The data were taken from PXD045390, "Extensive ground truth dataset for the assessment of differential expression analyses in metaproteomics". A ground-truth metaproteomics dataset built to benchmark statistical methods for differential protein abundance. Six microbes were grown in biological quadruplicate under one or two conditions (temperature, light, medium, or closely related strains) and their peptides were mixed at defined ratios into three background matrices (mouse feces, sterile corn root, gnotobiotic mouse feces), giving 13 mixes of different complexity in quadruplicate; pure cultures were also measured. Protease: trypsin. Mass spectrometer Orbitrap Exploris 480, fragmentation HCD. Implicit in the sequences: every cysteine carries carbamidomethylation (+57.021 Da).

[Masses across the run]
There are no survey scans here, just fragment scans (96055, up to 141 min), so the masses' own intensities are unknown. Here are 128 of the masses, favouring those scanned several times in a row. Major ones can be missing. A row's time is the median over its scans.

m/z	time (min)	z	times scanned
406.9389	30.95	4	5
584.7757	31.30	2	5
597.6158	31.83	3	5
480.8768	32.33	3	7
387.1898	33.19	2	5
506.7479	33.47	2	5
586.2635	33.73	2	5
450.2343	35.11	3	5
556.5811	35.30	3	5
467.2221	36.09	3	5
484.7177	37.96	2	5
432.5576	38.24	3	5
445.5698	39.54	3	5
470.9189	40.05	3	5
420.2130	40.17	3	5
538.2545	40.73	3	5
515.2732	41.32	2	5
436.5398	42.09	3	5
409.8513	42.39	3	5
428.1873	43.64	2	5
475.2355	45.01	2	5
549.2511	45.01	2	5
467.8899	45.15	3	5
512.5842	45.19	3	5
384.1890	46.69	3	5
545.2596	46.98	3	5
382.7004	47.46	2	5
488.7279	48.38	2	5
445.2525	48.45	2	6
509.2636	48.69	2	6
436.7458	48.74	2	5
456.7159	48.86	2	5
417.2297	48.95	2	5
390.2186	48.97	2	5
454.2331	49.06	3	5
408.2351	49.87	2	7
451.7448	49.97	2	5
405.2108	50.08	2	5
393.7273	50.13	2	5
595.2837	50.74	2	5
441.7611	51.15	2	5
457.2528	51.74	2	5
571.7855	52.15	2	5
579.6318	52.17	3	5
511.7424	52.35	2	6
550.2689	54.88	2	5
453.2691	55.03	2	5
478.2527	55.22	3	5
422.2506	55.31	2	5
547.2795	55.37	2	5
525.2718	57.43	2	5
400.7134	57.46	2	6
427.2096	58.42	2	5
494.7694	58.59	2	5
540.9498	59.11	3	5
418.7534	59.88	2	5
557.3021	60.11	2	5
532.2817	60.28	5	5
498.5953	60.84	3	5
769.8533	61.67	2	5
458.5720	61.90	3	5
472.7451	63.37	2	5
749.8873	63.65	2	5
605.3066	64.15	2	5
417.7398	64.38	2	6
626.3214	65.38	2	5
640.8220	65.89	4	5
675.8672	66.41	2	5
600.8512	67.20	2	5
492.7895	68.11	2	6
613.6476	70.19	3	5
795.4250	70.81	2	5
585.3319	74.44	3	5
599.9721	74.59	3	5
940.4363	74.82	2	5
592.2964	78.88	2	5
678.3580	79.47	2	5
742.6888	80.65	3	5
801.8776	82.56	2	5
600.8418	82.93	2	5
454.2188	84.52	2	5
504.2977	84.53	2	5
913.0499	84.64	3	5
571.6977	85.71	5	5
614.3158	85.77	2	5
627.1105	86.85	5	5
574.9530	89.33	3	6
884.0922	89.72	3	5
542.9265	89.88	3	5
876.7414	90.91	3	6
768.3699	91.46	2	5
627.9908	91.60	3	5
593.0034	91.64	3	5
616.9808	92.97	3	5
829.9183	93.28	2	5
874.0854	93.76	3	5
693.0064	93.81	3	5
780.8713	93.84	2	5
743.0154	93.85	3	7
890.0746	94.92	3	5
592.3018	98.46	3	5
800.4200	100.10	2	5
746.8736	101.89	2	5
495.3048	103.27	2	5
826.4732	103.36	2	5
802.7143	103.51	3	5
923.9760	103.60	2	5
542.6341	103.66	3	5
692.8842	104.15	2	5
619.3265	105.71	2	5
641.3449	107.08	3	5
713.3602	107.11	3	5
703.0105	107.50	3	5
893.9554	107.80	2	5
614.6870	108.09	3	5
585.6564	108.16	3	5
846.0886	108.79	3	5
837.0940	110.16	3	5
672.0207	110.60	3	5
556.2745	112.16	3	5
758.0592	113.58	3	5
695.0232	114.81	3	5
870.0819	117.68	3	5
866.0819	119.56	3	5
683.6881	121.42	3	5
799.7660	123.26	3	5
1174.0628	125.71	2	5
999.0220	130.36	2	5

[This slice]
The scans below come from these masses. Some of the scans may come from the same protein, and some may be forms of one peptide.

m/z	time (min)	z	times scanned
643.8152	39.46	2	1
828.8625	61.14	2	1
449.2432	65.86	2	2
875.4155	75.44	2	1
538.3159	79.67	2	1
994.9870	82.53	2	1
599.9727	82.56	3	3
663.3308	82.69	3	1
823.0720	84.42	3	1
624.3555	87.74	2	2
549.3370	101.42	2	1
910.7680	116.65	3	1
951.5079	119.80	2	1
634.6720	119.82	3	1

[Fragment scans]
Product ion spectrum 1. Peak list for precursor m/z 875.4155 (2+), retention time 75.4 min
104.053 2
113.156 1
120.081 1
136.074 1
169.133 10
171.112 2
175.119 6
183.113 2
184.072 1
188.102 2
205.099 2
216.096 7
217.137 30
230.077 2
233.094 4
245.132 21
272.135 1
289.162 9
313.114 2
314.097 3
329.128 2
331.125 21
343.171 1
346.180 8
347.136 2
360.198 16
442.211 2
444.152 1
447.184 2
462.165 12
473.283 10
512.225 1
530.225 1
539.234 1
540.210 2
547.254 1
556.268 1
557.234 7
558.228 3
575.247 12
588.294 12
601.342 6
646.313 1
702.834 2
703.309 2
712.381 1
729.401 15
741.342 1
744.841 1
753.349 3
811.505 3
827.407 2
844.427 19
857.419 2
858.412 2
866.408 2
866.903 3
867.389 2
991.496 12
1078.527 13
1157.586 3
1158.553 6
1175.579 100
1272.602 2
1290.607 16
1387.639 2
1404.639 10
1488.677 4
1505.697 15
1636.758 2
Putative IDs:
* IMTNDPSFDQQLANR (confident, 99%)
Protein: Conjugated bile salt hydrolase (RL1145, Q1MK66, Rhizobium johnstonii)
Peak assignments: y1+ 175.119; y2+ 289.162; y3+ 360.198; y4+ 473.283; y5+ 601.342; y6+ 729.401; y7+ 844.427; y8+ 991.496; y9+ 1078.527; y10+ 1175.579; y10++ 588.294; y11+ 1290.607; y12+ 1404.639; y12++ 702.834; y13+ 1505.697; y13++ 753.349; b2+ 245.132; b3+ 346.180; b5+ 575.247; y2-NH3+ 272.135; y3-NH3+ 343.171; y7-NH3+ 827.407; y10-NH3+ 1158.553; y11-H2O+ 1272.602; y13-NH3+ 1488.677; y13-NH3++ 744.841; b4-H2O+ 442.211; b5-H2O+ 557.234; b5-NH3+ 558.228; a2+ 217.137; a5+ 547.254; precursor-H2O++ 866.408; precursor-NH3++ 866.903; int(TN-CO) 188.102; int(MT-CO) 205.099; int(TN) 216.096; int(ND) 230.077; int(MT) 233.094; int(TND-H2O) 313.114; int(MTN-H2O) 329.128; int(TND) 331.125; int(MTN) 347.136; int(DPSF) 447.184; int(MTND) 462.165; int(PSFDQQ) 703.309; immonium M 104.053; immonium F 120.081

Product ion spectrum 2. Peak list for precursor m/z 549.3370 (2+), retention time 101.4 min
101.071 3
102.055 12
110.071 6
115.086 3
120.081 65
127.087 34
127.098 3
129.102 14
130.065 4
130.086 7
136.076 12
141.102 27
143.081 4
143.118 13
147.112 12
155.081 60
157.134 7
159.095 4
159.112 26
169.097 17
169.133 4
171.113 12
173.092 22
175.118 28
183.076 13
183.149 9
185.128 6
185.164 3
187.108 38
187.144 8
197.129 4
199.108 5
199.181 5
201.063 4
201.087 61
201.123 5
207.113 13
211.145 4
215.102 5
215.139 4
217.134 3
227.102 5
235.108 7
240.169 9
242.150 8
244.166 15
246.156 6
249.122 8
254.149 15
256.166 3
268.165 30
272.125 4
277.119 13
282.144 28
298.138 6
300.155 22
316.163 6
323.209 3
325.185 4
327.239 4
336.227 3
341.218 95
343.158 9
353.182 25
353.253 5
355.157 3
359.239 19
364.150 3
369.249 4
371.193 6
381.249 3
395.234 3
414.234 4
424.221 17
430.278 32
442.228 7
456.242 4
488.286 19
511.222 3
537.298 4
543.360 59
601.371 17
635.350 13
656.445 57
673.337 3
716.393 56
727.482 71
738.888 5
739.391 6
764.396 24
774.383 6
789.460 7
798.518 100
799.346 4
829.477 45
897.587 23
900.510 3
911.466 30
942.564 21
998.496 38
Putative IDs:
* EAVAAILAIAR (confident, 99%)
Protein: Conjugated bile salt hydrolase (RL1145, Q1MK66, Rhizobium johnstonii)
Peak assignments: y1+ 175.118; y2+ 246.156; y3+ 359.239; y4+ 430.278; y5+ 543.360; y6+ 656.445; y7+ 727.482; y8+ 798.518; y9+ 897.587; b2+ 201.087; b3+ 300.155; b4+ 371.193; b5+ 442.228; b2-H2O+ 183.076; b3-H2O+ 282.144; b4-H2O+ 353.182; b5-H2O+ 424.221; b6-H2O+ 537.298; a1+ 102.055; a2+ 173.092; a5+ 414.234; int(AVA) 242.150; int(AAI) 256.166; int(AAIL) 369.249
Probable co-eluting peptide: VSFEFFPPK, 2+, precursor 549.29. Ions: y1+ 147.112; b2+ 187.108; y2+ 244.166; y3+ 341.218; y4+ 488.286; y5+ 635.350; y6+ 764.396; y7+ 911.466; y8+ 998.496

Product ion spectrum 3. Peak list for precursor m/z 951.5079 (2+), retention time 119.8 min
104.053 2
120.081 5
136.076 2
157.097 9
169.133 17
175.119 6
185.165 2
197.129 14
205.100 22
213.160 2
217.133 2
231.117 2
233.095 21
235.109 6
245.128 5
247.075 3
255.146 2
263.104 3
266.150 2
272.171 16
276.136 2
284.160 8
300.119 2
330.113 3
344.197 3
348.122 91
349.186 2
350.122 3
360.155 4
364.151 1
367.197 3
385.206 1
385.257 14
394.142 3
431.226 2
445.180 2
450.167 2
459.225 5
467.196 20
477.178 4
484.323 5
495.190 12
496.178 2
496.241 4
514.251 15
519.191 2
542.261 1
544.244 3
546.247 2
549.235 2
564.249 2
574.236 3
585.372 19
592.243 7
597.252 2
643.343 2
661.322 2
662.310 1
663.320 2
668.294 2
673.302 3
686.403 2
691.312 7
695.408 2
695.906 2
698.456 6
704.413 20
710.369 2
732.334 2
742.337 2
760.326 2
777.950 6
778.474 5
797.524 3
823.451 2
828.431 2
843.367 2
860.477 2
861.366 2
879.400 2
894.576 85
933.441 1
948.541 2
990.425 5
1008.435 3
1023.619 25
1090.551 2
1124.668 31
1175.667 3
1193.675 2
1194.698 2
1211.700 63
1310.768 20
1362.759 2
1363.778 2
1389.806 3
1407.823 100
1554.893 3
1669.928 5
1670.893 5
Putative IDs:
* TMDFPVSTEPVITVLPR (confident, 99%)
Protein: Conjugated bile salt hydrolase (RL1145, Q1MK66, Rhizobium johnstonii)
Peak assignments: y1+ 175.119; y2+ 272.171; y3+ 385.257; y4+ 484.323; y5+ 585.372; y6+ 698.456; y7+ 797.524; y8+ 894.576; y9+ 1023.619; y10+ 1124.668; y11+ 1211.700; y12+ 1310.768; y13+ 1407.823; y13++ 704.413; y14+ 1554.893; y14++ 777.950; y15+ 1669.928; b2+ 233.095; b3+ 348.122; b4+ 495.190; b5+ 592.243; b6+ 691.312; b8+ 879.400; b9+ 1008.435; y2-NH3+ 255.146; y13-H2O+ 1389.806; y13-H2O++ 695.408; y13-NH3++ 695.906; b3-H2O+ 330.113; b4-H2O+ 477.178; b5-H2O+ 574.236; b6-H2O+ 673.302; b7-H2O+ 760.326; b9-H2O+ 990.425; a2+ 205.100; a4+ 467.196; a5+ 564.249; a6+ 663.320; int(PV-CO) 169.133; int(VI-CO) 185.165; int(PV) 197.129; int(VI) 213.160; int(FP-CO) 217.133; int(DF-CO) 235.109; int(FP) 245.128; int(MD) 247.075; int(DF) 263.104; int(PVS-H2O) 266.150; int(PVS) 284.160; int(FPV) 344.197; int(DFP) 360.155; int(PVST) 385.206; int(MDF) 394.142; int(FPVS) 431.226; int(DFPV) 459.225; int(PVSTE) 514.251; immonium M 104.053; immonium F 120.081

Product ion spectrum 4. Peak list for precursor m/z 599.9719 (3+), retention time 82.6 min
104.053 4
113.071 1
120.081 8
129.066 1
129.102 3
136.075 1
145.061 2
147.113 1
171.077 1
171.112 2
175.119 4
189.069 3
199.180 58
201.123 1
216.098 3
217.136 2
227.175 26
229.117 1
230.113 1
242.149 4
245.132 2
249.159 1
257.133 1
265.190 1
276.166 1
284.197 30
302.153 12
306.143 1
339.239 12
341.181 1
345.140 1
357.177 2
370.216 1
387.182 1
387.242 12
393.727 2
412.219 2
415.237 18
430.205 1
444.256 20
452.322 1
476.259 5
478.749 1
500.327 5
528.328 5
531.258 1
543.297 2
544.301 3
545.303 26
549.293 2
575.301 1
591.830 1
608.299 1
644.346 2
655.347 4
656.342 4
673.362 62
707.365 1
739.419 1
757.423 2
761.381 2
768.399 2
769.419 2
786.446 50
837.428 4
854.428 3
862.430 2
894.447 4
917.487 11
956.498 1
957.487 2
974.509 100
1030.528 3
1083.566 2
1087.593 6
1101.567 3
Putative IDs:
* AGLDPDKAPATWDDVVK (fairly confident, 90%)
Protein: Solute-binding component of ABC transporter (RL3862, Q1MCH9, Rhizobium johnstonii)
Peak assignments: y1+ 147.113; y5+ 575.301; y6+ 761.381; y7+ 862.430; y9+ 1030.528; y10+ 1101.567; b2+ 129.066; b3+ 242.149; b4+ 357.177; b8+ 768.399; y1-H2O+ 129.102; y10-H2O+ 1083.566
Probable co-eluting peptide: LLGMIQTPATR, 2+, precursor 600.84. Ions: y1+ 175.119; b2+ 227.175; y2+ 276.166; b3+ 284.197; b4+ 415.237; y4+ 444.256; y5+ 545.303; y6+ 673.362; b7+ 757.423; y7+ 786.446; y8+ 917.487; y9+ 974.509; y10+ 1087.593

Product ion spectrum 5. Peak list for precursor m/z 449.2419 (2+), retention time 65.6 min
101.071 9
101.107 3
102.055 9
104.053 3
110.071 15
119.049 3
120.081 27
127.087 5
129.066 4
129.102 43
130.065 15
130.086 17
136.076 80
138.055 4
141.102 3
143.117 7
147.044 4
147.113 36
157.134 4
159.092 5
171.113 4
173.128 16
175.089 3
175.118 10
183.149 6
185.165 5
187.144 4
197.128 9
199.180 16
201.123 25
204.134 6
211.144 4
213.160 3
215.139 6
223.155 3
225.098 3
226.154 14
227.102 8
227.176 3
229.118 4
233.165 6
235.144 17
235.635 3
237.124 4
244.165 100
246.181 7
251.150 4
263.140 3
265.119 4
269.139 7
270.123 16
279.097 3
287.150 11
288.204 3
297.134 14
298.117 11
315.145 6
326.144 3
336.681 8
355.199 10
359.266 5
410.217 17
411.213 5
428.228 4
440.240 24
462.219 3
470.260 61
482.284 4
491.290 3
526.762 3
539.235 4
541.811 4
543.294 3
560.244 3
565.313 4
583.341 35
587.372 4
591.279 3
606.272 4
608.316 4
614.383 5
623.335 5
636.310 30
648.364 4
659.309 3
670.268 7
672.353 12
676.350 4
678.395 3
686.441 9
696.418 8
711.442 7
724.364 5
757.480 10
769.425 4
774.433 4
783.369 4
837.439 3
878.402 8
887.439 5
Putative IDs:
* QWLPEPK (fairly confident, 90%)
Protein: Conjugated bile salt hydrolase (RL1145, Q1MK66, Rhizobium johnstonii)
Peak assignments: y1+ 147.113; y2+ 244.165; y4+ 470.260; y4++ 235.635; y5+ 583.341; y6+ 769.425; b2+ 315.145; b3+ 428.228; y1-H2O+ 129.102; y1-NH3+ 130.086; y2-H2O+ 226.154; y3-H2O+ 355.199; b2-H2O+ 297.134; b2-NH3+ 298.117; b3-H2O+ 410.217; b5-H2O+ 636.310; a1+ 101.071; a2+ 287.150; precursor-H2O++ 440.240; immonium K 101.107; immonium E 102.055; immonium W 159.092
Probable co-eluting peptide: VYTSHAVIDIVK, 3+, precursor 448.92. Ions: y2+ 246.181; b2+ 263.140; y3+ 359.266; y5+ 587.372; b6+ 659.309; y6+ 686.441; y7+ 757.480

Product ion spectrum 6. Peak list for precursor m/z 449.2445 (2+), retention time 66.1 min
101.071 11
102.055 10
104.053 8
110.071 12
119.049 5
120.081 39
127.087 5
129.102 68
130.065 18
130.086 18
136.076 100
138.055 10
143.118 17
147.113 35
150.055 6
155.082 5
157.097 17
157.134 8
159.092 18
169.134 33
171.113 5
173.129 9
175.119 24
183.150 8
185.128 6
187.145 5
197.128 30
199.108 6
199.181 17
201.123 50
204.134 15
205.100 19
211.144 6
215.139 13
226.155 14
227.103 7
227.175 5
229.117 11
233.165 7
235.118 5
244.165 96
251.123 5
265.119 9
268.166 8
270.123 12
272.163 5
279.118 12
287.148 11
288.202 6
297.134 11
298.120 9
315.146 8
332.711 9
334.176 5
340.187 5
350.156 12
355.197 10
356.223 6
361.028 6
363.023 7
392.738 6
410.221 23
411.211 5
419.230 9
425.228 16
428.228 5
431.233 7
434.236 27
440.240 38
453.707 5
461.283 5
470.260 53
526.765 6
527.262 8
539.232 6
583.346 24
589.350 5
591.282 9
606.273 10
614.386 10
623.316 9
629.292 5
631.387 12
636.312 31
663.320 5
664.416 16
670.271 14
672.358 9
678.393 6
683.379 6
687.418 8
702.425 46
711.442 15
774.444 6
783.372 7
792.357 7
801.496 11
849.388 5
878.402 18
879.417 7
Same precursor as scan 5 and at about the same time. Shared peaks include that scan's b2+, b3+, y1+, y2+, y4+ and y5+.
Putative IDs:
* QWLPEPK (fairly confident, 85%)
* none of these (doubtful, 15%)
Protein: Conjugated bile salt hydrolase (RL1145, Q1MK66, Rhizobium johnstonii)
Peak assignments: y1+ 147.113; y2+ 244.165; y4+ 470.260; y5+ 583.346; b2+ 315.146; b3+ 428.228; y1-H2O+ 129.102; y1-NH3+ 130.086; y2-H2O+ 226.155; y3-H2O+ 355.197; b2-H2O+ 297.134; b2-NH3+ 298.120; b3-H2O+ 410.221; b5-H2O+ 636.312; a1+ 101.071; a2+ 287.148; precursor-H2O++ 440.240; int(LPE) 340.187; immonium E 102.055; immonium W 159.092

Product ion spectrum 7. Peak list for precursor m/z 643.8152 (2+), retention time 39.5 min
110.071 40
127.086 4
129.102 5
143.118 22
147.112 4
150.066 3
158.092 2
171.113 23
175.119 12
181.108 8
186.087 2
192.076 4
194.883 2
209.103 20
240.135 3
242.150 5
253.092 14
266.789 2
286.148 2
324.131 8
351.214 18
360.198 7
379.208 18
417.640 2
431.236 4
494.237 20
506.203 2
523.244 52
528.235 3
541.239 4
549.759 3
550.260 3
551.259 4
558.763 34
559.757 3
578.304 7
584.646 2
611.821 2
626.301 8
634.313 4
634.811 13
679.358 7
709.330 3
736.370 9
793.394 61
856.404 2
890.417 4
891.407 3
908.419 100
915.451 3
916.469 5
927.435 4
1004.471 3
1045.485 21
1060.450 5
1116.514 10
Putative IDs:
* GIAHDGGTFAGQR (confident, 99%)
Protein: Conjugated bile salt hydrolase (RL1145, Q1MK66, Rhizobium johnstonii)
Peak assignments: y1+ 175.119; y3+ 360.198; y4+ 431.236; y5+ 578.304; y6+ 679.358; y7+ 736.370; y8+ 793.394; y9+ 908.419; y10+ 1045.485; y10++ 523.244; y11+ 1116.514; y11++ 558.763; b2+ 171.113; b3+ 242.150; b4+ 379.208; b5+ 494.237; b6+ 551.259; b8+ 709.330; b9+ 856.404; b10+ 927.435; y1-NH3+ 158.092; y2-NH3+ 286.148; y9-H2O+ 890.417; y9-NH3+ 891.407; y11-H2O++ 549.759; a2+ 143.118; a4+ 351.214; precursor-H2O++ 634.811; int(AH-CO) 181.108; int(GQ) 186.087; int(AH) 209.103; int(HD) 253.092; int(AHD) 324.131; immonium H 110.071; y11-H2O++ isotope 550.260

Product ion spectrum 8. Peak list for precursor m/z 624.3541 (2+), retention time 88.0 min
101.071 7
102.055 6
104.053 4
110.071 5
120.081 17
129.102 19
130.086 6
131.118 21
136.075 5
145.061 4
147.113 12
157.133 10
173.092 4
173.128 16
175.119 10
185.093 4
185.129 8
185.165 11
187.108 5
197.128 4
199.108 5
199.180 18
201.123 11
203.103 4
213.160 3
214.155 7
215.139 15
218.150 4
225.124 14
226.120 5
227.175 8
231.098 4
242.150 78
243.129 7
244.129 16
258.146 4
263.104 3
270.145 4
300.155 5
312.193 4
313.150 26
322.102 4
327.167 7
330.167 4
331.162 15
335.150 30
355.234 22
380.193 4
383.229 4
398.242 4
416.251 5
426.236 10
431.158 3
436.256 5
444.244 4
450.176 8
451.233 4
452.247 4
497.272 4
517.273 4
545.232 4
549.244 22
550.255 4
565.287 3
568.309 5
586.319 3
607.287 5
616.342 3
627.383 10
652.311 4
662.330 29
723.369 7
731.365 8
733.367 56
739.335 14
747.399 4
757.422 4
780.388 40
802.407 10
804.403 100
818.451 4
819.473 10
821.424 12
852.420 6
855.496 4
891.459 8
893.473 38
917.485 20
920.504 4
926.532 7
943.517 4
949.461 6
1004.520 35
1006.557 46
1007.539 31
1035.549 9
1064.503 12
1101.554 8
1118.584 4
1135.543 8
Putative IDs:
* LQILGGTEFAAK (confident, 99%)
Protein: Solute-binding component of ABC transporter (RL3862, Q1MCH9, Rhizobium johnstonii)
Peak assignments: y1+ 147.113; y2+ 218.150; y4+ 436.256; y7+ 723.369; y8+ 780.388; y9+ 893.473; y10+ 1006.557; b2+ 242.150; b3+ 355.234; y1-H2O+ 129.102; y1-NH3+ 130.086; y2-NH3+ 201.123; b2-NH3+ 225.124; a2+ 214.155; immonium Q 101.071; immonium E 102.055; immonium F 120.081
Probable co-eluting peptide: SGVSIAAIVDCR, 2+, precursor 624.32. Ions: b2+ 145.061; y1+ 175.119; b3+ 244.129; b4+ 331.162; y2+ 335.150; b5+ 444.244; y3+ 450.176; y4+ 549.244; b7+ 586.319; y5+ 662.330; y6+ 733.367; y7+ 804.403; y8+ 917.485; y9+ 1004.520

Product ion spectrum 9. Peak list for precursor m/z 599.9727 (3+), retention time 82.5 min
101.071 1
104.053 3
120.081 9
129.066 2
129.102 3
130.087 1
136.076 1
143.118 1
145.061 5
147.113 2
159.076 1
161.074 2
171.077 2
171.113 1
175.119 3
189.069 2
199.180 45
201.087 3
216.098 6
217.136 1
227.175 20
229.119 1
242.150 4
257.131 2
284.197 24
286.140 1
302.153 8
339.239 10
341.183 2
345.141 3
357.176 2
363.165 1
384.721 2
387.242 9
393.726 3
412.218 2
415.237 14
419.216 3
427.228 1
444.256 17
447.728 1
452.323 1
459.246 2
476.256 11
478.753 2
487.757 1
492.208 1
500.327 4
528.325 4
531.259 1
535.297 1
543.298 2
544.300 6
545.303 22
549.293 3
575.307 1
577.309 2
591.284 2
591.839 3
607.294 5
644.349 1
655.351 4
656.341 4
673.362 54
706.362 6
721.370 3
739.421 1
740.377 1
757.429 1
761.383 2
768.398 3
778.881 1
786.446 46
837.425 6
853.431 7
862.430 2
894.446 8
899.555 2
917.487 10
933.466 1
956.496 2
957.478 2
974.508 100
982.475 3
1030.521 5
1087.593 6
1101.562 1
Same precursor as scan 4 and at about the same time. Recurring here: that scan's b4+, b8+, y1+, y5+, y6+, y7+, y9+ and y10+.
Putative IDs:
* AGLDPDKAPATWDDVVK (fairly confident, 90%)
Protein: Solute-binding component of ABC transporter (RL3862, Q1MCH9, Rhizobium johnstonii)
Peak assignments: y1+ 147.113; y5+ 575.307; y6+ 761.383; y7+ 862.430; y8+ 933.466; y9+ 1030.521; y10+ 1101.562; y13++ 721.370; y14++ 778.881; b2+ 129.066; b3+ 242.150; b4+ 357.176; b8+ 768.398; y1-H2O+ 129.102; y1-NH3+ 130.087; a2+ 101.071
Probable co-eluting peptide: LLGMIQTPATR, 2+, precursor 600.84. Ions: y1+ 175.119; b2+ 227.175; b3+ 284.197; b4+ 415.237; y4+ 444.256; b5+ 528.325; y5+ 545.303; y6+ 673.362; b7+ 757.429; y7+ 786.446; y8+ 917.487; y9+ 974.508; y10+ 1087.593

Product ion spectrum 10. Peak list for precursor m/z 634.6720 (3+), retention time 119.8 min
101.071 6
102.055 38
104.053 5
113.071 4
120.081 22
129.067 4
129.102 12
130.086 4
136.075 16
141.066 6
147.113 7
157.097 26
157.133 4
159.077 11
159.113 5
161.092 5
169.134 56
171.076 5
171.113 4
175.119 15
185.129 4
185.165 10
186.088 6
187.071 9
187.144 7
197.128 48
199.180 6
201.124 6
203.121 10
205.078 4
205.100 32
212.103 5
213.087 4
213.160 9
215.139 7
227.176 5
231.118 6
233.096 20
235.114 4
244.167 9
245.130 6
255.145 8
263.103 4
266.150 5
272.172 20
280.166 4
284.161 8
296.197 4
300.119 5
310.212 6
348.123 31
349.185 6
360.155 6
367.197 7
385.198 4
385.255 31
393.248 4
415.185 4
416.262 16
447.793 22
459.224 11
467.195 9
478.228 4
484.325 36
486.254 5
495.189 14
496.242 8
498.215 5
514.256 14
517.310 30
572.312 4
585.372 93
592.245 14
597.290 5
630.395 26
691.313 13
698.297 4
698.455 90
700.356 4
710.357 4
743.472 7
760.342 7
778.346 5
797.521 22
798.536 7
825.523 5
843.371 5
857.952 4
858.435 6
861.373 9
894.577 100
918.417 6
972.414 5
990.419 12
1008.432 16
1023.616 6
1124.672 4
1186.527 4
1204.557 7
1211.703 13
Same neutral mass as scan 3, at another charge and at about the same time. Recurring here: scan 3's y4+, y5+, y6+, y7+, y8+, y9+, y10+ and y11+.
Putative IDs:
* TMDFPVSTEPVITVLPR (confident, 99%)
Protein: Conjugated bile salt hydrolase (RL1145, Q1MK66, Rhizobium johnstonii)
Peak assignments: y1+ 175.119; y2+ 272.172; y3+ 385.255; y4+ 484.325; y5+ 585.372; y6+ 698.455; y7+ 797.521; y8+ 894.577; y8++ 447.793; y9+ 1023.616; y10+ 1124.672; y11+ 1211.703; b2+ 233.096; b3+ 348.123; b4+ 495.189; b5+ 592.245; b6+ 691.313; b7+ 778.346; b9+ 1008.432; b11+ 1204.557; y2-NH3+ 255.145; b7-H2O+ 760.342; b9-H2O+ 990.419; a2+ 205.100; a4+ 467.195; int(PV-CO) 169.134; int(VI-CO) 185.165; int(IT-CO) 187.144; int(PV) 197.128; int(TV) 201.124; int(VI) 213.160; int(IT) 215.139; int(FP) 245.130; int(DF) 263.103; int(PVS-H2O) 266.150; int(PVS) 284.161; int(PVI) 310.212; int(DFP) 360.155; int(STEP) 415.185; int(DFPV) 459.224; immonium E 102.055; immonium M 104.053; immonium F 120.081

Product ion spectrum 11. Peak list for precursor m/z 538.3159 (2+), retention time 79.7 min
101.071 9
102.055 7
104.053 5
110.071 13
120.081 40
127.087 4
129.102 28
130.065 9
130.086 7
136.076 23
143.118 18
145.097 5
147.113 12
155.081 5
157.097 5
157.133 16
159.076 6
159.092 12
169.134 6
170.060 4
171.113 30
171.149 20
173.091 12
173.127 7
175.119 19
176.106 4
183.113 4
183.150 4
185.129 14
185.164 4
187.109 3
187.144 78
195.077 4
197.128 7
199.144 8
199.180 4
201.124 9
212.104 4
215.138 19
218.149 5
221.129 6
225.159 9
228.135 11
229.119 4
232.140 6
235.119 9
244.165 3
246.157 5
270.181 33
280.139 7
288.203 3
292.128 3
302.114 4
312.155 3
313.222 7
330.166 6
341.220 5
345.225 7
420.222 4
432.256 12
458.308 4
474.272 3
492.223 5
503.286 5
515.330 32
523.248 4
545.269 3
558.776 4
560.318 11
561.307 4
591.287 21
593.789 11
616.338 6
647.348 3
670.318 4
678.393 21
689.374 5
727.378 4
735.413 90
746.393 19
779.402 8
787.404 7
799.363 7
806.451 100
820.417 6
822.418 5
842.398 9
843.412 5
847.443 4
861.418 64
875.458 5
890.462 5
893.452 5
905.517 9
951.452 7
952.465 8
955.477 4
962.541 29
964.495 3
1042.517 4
Putative IDs:
* LGVAGYGLVAR (confident, 99%)
Protein: Solute-binding component of ABC transporter (RL3862, Q1MCH9, Rhizobium johnstonii)
Peak assignments: y1+ 175.119; y2+ 246.157; y3+ 345.225; y4+ 458.308; y5+ 515.330; y6+ 678.393; y7+ 735.413; y8+ 806.451; y9+ 905.517; y10+ 962.541; b2+ 171.113; b3+ 270.181; b4+ 341.220; b6+ 561.307; a2+ 143.118; a4+ 313.222; int(GVA) 228.135; int(AGY) 292.128; immonium Y 136.076
Probable co-eluting peptide: TIDWQSIGR, 2+, precursor 538.28. Ions: b2+ 215.138; y2+ 232.140; b3+ 330.166; y4+ 432.256; y5+ 560.318; y6+ 746.393; y7+ 861.418

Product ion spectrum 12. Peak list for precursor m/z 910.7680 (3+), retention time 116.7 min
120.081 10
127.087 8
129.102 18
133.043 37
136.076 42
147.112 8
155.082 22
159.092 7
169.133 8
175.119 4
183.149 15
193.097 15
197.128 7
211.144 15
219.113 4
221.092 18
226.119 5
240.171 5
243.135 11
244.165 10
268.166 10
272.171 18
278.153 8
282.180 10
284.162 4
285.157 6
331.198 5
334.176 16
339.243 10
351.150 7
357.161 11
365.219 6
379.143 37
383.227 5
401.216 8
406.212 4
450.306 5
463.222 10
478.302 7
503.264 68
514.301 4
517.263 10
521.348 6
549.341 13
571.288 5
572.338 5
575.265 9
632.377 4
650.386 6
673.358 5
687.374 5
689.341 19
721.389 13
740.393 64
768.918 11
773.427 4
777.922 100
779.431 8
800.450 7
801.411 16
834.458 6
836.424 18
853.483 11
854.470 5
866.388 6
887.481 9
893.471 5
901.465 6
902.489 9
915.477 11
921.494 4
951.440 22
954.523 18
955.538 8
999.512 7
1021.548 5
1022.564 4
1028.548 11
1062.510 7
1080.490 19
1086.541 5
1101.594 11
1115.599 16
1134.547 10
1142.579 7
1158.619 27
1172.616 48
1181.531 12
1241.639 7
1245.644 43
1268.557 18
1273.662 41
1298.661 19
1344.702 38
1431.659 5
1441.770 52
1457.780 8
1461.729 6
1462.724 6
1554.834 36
Putative IDs:
* GYLEPLKPEDVGYSTEDFWPGAMK as its M+1 isotope (confident, 99%)
Protein: Solute-binding component of ABC transporter (RL3862, Q1MCH9, Rhizobium johnstonii)
Peak assignments: y1+ 147.112; y2+ 278.153; y4+ 406.212; y5+ 503.264; y6+ 689.341; y7+ 836.424; y8+ 951.440; y9+ 1080.490; y10+ 1181.531; y11+ 1268.557; b2+ 221.092; b3+ 334.176; b4+ 463.222; b6+ 673.358; b10+ 1142.579; b11+ 1241.639; b12+ 1298.661; b13+ 1461.729; y1-H2O+ 129.102; a2+ 193.097; int(PGA) 226.119; int(PGAM) 357.161; immonium F 120.081; immonium Y 136.076; immonium W 159.092; b13+ isotope 1462.724

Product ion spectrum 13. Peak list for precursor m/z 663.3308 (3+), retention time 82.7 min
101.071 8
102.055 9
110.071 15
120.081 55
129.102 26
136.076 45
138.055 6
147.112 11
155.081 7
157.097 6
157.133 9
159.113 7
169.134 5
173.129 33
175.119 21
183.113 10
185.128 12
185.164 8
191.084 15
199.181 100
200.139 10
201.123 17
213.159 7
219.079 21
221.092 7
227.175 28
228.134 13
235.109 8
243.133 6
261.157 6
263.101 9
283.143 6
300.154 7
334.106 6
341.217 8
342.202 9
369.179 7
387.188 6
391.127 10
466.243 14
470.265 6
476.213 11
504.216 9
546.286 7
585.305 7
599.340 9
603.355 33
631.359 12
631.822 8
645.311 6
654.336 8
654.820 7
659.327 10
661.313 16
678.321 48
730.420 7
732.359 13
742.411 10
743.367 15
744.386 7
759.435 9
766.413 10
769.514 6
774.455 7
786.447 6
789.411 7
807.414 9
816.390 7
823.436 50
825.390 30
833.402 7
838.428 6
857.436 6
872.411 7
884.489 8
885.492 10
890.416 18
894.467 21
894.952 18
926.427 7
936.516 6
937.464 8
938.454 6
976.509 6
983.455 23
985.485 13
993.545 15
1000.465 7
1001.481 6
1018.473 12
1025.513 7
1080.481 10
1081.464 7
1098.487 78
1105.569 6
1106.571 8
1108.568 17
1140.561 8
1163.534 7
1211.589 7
Putative IDs:
* YGSIVTSVYGAGTADGVNEK (fairly confident, 90%)
Protein: Conjugated bile salt hydrolase (RL1145, Q1MK66, Rhizobium johnstonii)
Peak assignments: y1+ 147.112; y5+ 546.286; y6+ 661.313; y7+ 732.359; y8+ 833.402; y9+ 890.416; y11+ 1018.473; b2+ 221.092; b8+ 807.414; y1-H2O+ 129.102; y9-H2O+ 872.411; y11-H2O+ 1000.465; y12-H2O+ 1163.534; b8-H2O+ 789.411; immonium E 102.055; immonium Y 136.076
Probable co-eluting peptide: LIDGTFPDYQR, 2+, precursor 662.83. Ions: y1+ 175.119; b2+ 227.175; b3+ 342.202; y5+ 678.321; b7+ 744.386; y6+ 825.390; y7+ 926.427; y8+ 983.455; y9+ 1098.487

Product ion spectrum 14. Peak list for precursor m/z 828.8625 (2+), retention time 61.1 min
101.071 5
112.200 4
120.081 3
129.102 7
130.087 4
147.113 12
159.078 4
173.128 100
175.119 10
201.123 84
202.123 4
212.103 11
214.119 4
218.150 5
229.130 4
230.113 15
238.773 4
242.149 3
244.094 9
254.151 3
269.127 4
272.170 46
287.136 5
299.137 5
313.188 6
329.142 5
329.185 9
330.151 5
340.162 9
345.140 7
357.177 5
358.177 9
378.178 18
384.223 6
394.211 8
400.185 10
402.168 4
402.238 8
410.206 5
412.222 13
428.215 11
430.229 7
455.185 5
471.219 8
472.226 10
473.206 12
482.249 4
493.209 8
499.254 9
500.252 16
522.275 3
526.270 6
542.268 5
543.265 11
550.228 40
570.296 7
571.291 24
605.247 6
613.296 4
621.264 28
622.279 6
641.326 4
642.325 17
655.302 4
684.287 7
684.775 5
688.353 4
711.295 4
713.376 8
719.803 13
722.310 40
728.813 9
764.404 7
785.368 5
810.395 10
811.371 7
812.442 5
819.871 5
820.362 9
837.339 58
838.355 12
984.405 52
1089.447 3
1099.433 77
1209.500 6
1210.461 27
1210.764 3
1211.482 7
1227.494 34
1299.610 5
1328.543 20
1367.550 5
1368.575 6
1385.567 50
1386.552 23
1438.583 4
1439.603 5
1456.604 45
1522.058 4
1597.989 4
Putative IDs:
* SIAGTQDFDTAGDCAK (confident, 99%)
Protein: Solute-binding component of ABC transporter (RL3862, Q1MCH9, Rhizobium johnstonii)
Peak assignments: y1+ 147.113; y2+ 218.150; y3+ 378.178; y4+ 493.209; y5+ 550.228; y6+ 621.264; y7+ 722.310; y8+ 837.339; y9+ 984.405; y10+ 1099.433; y11+ 1227.494; y12+ 1328.543; y13+ 1385.567; y14+ 1456.604; y14++ 728.813; b2+ 201.123; b4+ 329.185; b5+ 430.229; y1-H2O+ 129.102; y1-NH3+ 130.087; y11-H2O+ 1209.500; y11-NH3+ 1210.461; y11-H2O++ 605.247; y13-H2O+ 1367.550; y13-H2O++ 684.287; y13-NH3++ 684.775; y14-H2O+ 1438.583; y14-H2O++ 719.803; b3-H2O+ 254.151; b5-H2O+ 412.222; b7-H2O+ 655.302; a2+ 173.128; precursor-H2O++ 819.871; precursor-NH3++ 820.362; int(GT) 159.078; int(TQ-H2O) 212.103; int(TQ) 230.113; int(IAG) 242.149; int(QD) 244.094; int(GTQ-H2O) 269.127; int(GTQ) 287.136; int(TQD) 345.140; immonium Q 101.071; immonium F 120.081

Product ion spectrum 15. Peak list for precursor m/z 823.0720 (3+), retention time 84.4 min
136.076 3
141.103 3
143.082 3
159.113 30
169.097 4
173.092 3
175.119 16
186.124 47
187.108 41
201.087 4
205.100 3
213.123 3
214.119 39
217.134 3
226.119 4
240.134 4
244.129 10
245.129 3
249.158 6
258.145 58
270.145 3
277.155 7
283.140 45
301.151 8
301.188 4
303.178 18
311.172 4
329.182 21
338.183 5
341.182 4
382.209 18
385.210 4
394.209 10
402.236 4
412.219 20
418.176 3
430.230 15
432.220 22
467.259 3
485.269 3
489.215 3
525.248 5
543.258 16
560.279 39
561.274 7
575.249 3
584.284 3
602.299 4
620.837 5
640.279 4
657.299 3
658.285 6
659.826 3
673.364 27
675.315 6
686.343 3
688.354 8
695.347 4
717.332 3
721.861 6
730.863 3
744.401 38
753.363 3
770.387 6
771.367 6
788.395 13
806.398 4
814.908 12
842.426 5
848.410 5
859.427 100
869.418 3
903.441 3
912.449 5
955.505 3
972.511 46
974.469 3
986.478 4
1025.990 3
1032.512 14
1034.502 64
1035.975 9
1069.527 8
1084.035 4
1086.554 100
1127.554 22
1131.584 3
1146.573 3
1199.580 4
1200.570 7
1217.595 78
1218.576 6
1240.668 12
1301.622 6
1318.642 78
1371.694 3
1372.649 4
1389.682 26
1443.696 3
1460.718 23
Putative IDs:
* NVSVPFGAPNREPGSLYNTEYR (fairly confident, 90%)
Protein: Conjugated bile salt hydrolase (RL1145, Q1MK66, Rhizobium johnstonii)
Peak assignments: y1+ 175.119; y2+ 338.183; y10+ 1199.580; y14++ 848.410; y18++ 1034.502; y19++ 1084.035; y20++ 1127.554; b2+ 214.119; b3+ 301.151; y16-H2O++ 903.441; y18-NH3++ 1025.990; b3-H2O+ 283.140; b4-H2O+ 382.209; a2+ 186.124; int(GAP) 226.119; int(PFGAPN) 584.284; immonium Y 136.076
Probable co-eluting peptide: SVAATMNLDALQEQR, 2+, precursor 823.91. Ions: b2+ 187.108; b3+ 258.145; y2+ 303.178; b4+ 329.182; b5+ 430.230; y3+ 432.220; y4+ 560.279; b6+ 561.274; y5+ 673.364; b7+ 675.315; y6+ 744.401; b8+ 788.395; y7+ 859.427; y8+ 972.511; b10+ 974.469; y9+ 1086.554; y10+ 1217.595; y11+ 1318.642; y12+ 1389.682; y13+ 1460.718

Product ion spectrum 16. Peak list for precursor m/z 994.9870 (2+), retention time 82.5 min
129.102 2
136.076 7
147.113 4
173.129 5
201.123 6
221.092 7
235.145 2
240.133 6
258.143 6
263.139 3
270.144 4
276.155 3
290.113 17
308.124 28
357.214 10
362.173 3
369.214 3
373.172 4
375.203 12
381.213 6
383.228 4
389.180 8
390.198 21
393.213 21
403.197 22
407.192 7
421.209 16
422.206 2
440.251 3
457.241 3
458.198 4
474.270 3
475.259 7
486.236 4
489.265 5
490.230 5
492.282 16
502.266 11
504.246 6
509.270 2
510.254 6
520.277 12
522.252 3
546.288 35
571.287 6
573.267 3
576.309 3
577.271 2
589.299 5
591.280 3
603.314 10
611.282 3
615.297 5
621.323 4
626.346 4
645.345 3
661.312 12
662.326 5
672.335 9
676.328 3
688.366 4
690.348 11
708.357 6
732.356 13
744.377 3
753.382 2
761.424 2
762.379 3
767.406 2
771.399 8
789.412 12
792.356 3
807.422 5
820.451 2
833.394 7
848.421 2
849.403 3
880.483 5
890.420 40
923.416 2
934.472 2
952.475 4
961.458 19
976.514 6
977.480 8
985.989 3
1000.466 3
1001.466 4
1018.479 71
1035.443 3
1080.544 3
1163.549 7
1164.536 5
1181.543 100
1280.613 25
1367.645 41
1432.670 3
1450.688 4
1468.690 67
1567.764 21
Putative IDs:
* YGSIVTSVYGAGTADGVNEK as its M+1 isotope (confident, 99%)
Protein: Conjugated bile salt hydrolase (RL1145, Q1MK66, Rhizobium johnstonii)
Peak assignments: y1+ 147.113; y2+ 276.155; y3+ 390.198; y4+ 489.265; y5+ 546.288; y6+ 661.312; y7+ 732.356; y8+ 833.394; y9+ 890.420; y10+ 961.458; y11+ 1018.479; y12+ 1181.543; y12++ 591.280; y13+ 1280.613; y14+ 1367.645; y15+ 1468.690; y16+ 1567.764; b2+ 221.092; b3+ 308.124; b4+ 421.209; b5+ 520.277; b6+ 621.323; b7+ 708.357; b8+ 807.422; y1-H2O+ 129.102; y2-H2O+ 258.143; y3-NH3+ 373.172; y11-H2O+ 1000.466; y15-H2O+ 1450.688; b3-H2O+ 290.113; b4-H2O+ 403.197; b5-H2O+ 502.266; b6-H2O+ 603.314; b7-H2O+ 690.348; b8-H2O+ 789.412; b9-H2O+ 952.475; b11-H2O+ 1080.544; a4+ 393.213; a5+ 492.282; int(SI-CO) 173.129; int(SI) 201.123; int(VY-CO) 235.145; int(VY) 263.139; int(GSIV) 357.214; int(SVYG) 407.192; immonium Y 136.076; y11-H2O+ isotope 1001.466

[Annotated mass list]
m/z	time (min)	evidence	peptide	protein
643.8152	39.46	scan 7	GIAHDGGTFAGQR	Conjugated bile salt hydrolase (Q1MK66)
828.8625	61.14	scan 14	SIAGTQDFDTAGDCAK	Solute-binding component of ABC transporter (Q1MCH9)
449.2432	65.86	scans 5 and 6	QWLPEPK	Conjugated bile salt hydrolase (Q1MK66)
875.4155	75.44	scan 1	IMTNDPSFDQQLANR	Conjugated bile salt hydrolase (Q1MK66)
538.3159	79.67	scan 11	LGVAGYGLVAR	Solute-binding component of ABC transporter (Q1MCH9)
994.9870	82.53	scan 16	YGSIVTSVYGAGTADGVNEK as its M+1 isotope	Conjugated bile salt hydrolase (Q1MK66)
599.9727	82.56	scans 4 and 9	AGLDPDKAPATWDDVVK	Solute-binding component of ABC transporter (Q1MCH9)
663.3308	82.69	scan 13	YGSIVTSVYGAGTADGVNEK	Conjugated bile salt hydrolase (Q1MK66)
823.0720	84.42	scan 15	NVSVPFGAPNREPGSLYNTEYR	Conjugated bile salt hydrolase (Q1MK66)
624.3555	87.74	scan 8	LQILGGTEFAAK	Solute-binding component of ABC transporter (Q1MCH9)
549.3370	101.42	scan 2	EAVAAILAIAR	Conjugated bile salt hydrolase (Q1MK66)
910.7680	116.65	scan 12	GYLEPLKPEDVGYSTEDFWPGAMK as its M+1 isotope	Solute-binding component of ABC transporter (Q1MCH9)
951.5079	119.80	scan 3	TMDFPVSTEPVITVLPR	Conjugated bile salt hydrolase (Q1MK66)
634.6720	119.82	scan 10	TMDFPVSTEPVITVLPR	Conjugated bile salt hydrolase (Q1MK66)

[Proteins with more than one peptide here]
- Scans 1, 2, 3, 5, 6, 7, 10, 13, 15 and 16: 7 peptides of Conjugated bile salt hydrolase (RL1145, Q1MK66, Rhizobium johnstonii). These scans cover residues 45-74, 87-106, 202-216, 248-254 and 258-290 of its 351 residues.
- Scans 4, 8, 9, 11, 12 and 14: 5 peptides of Solute-binding component of ABC transporter (RL3862, Q1MCH9, Rhizobium johnstonii). These scans cover residues 45-60, 134-169, 199-215 and 224-234 of its 492 residues.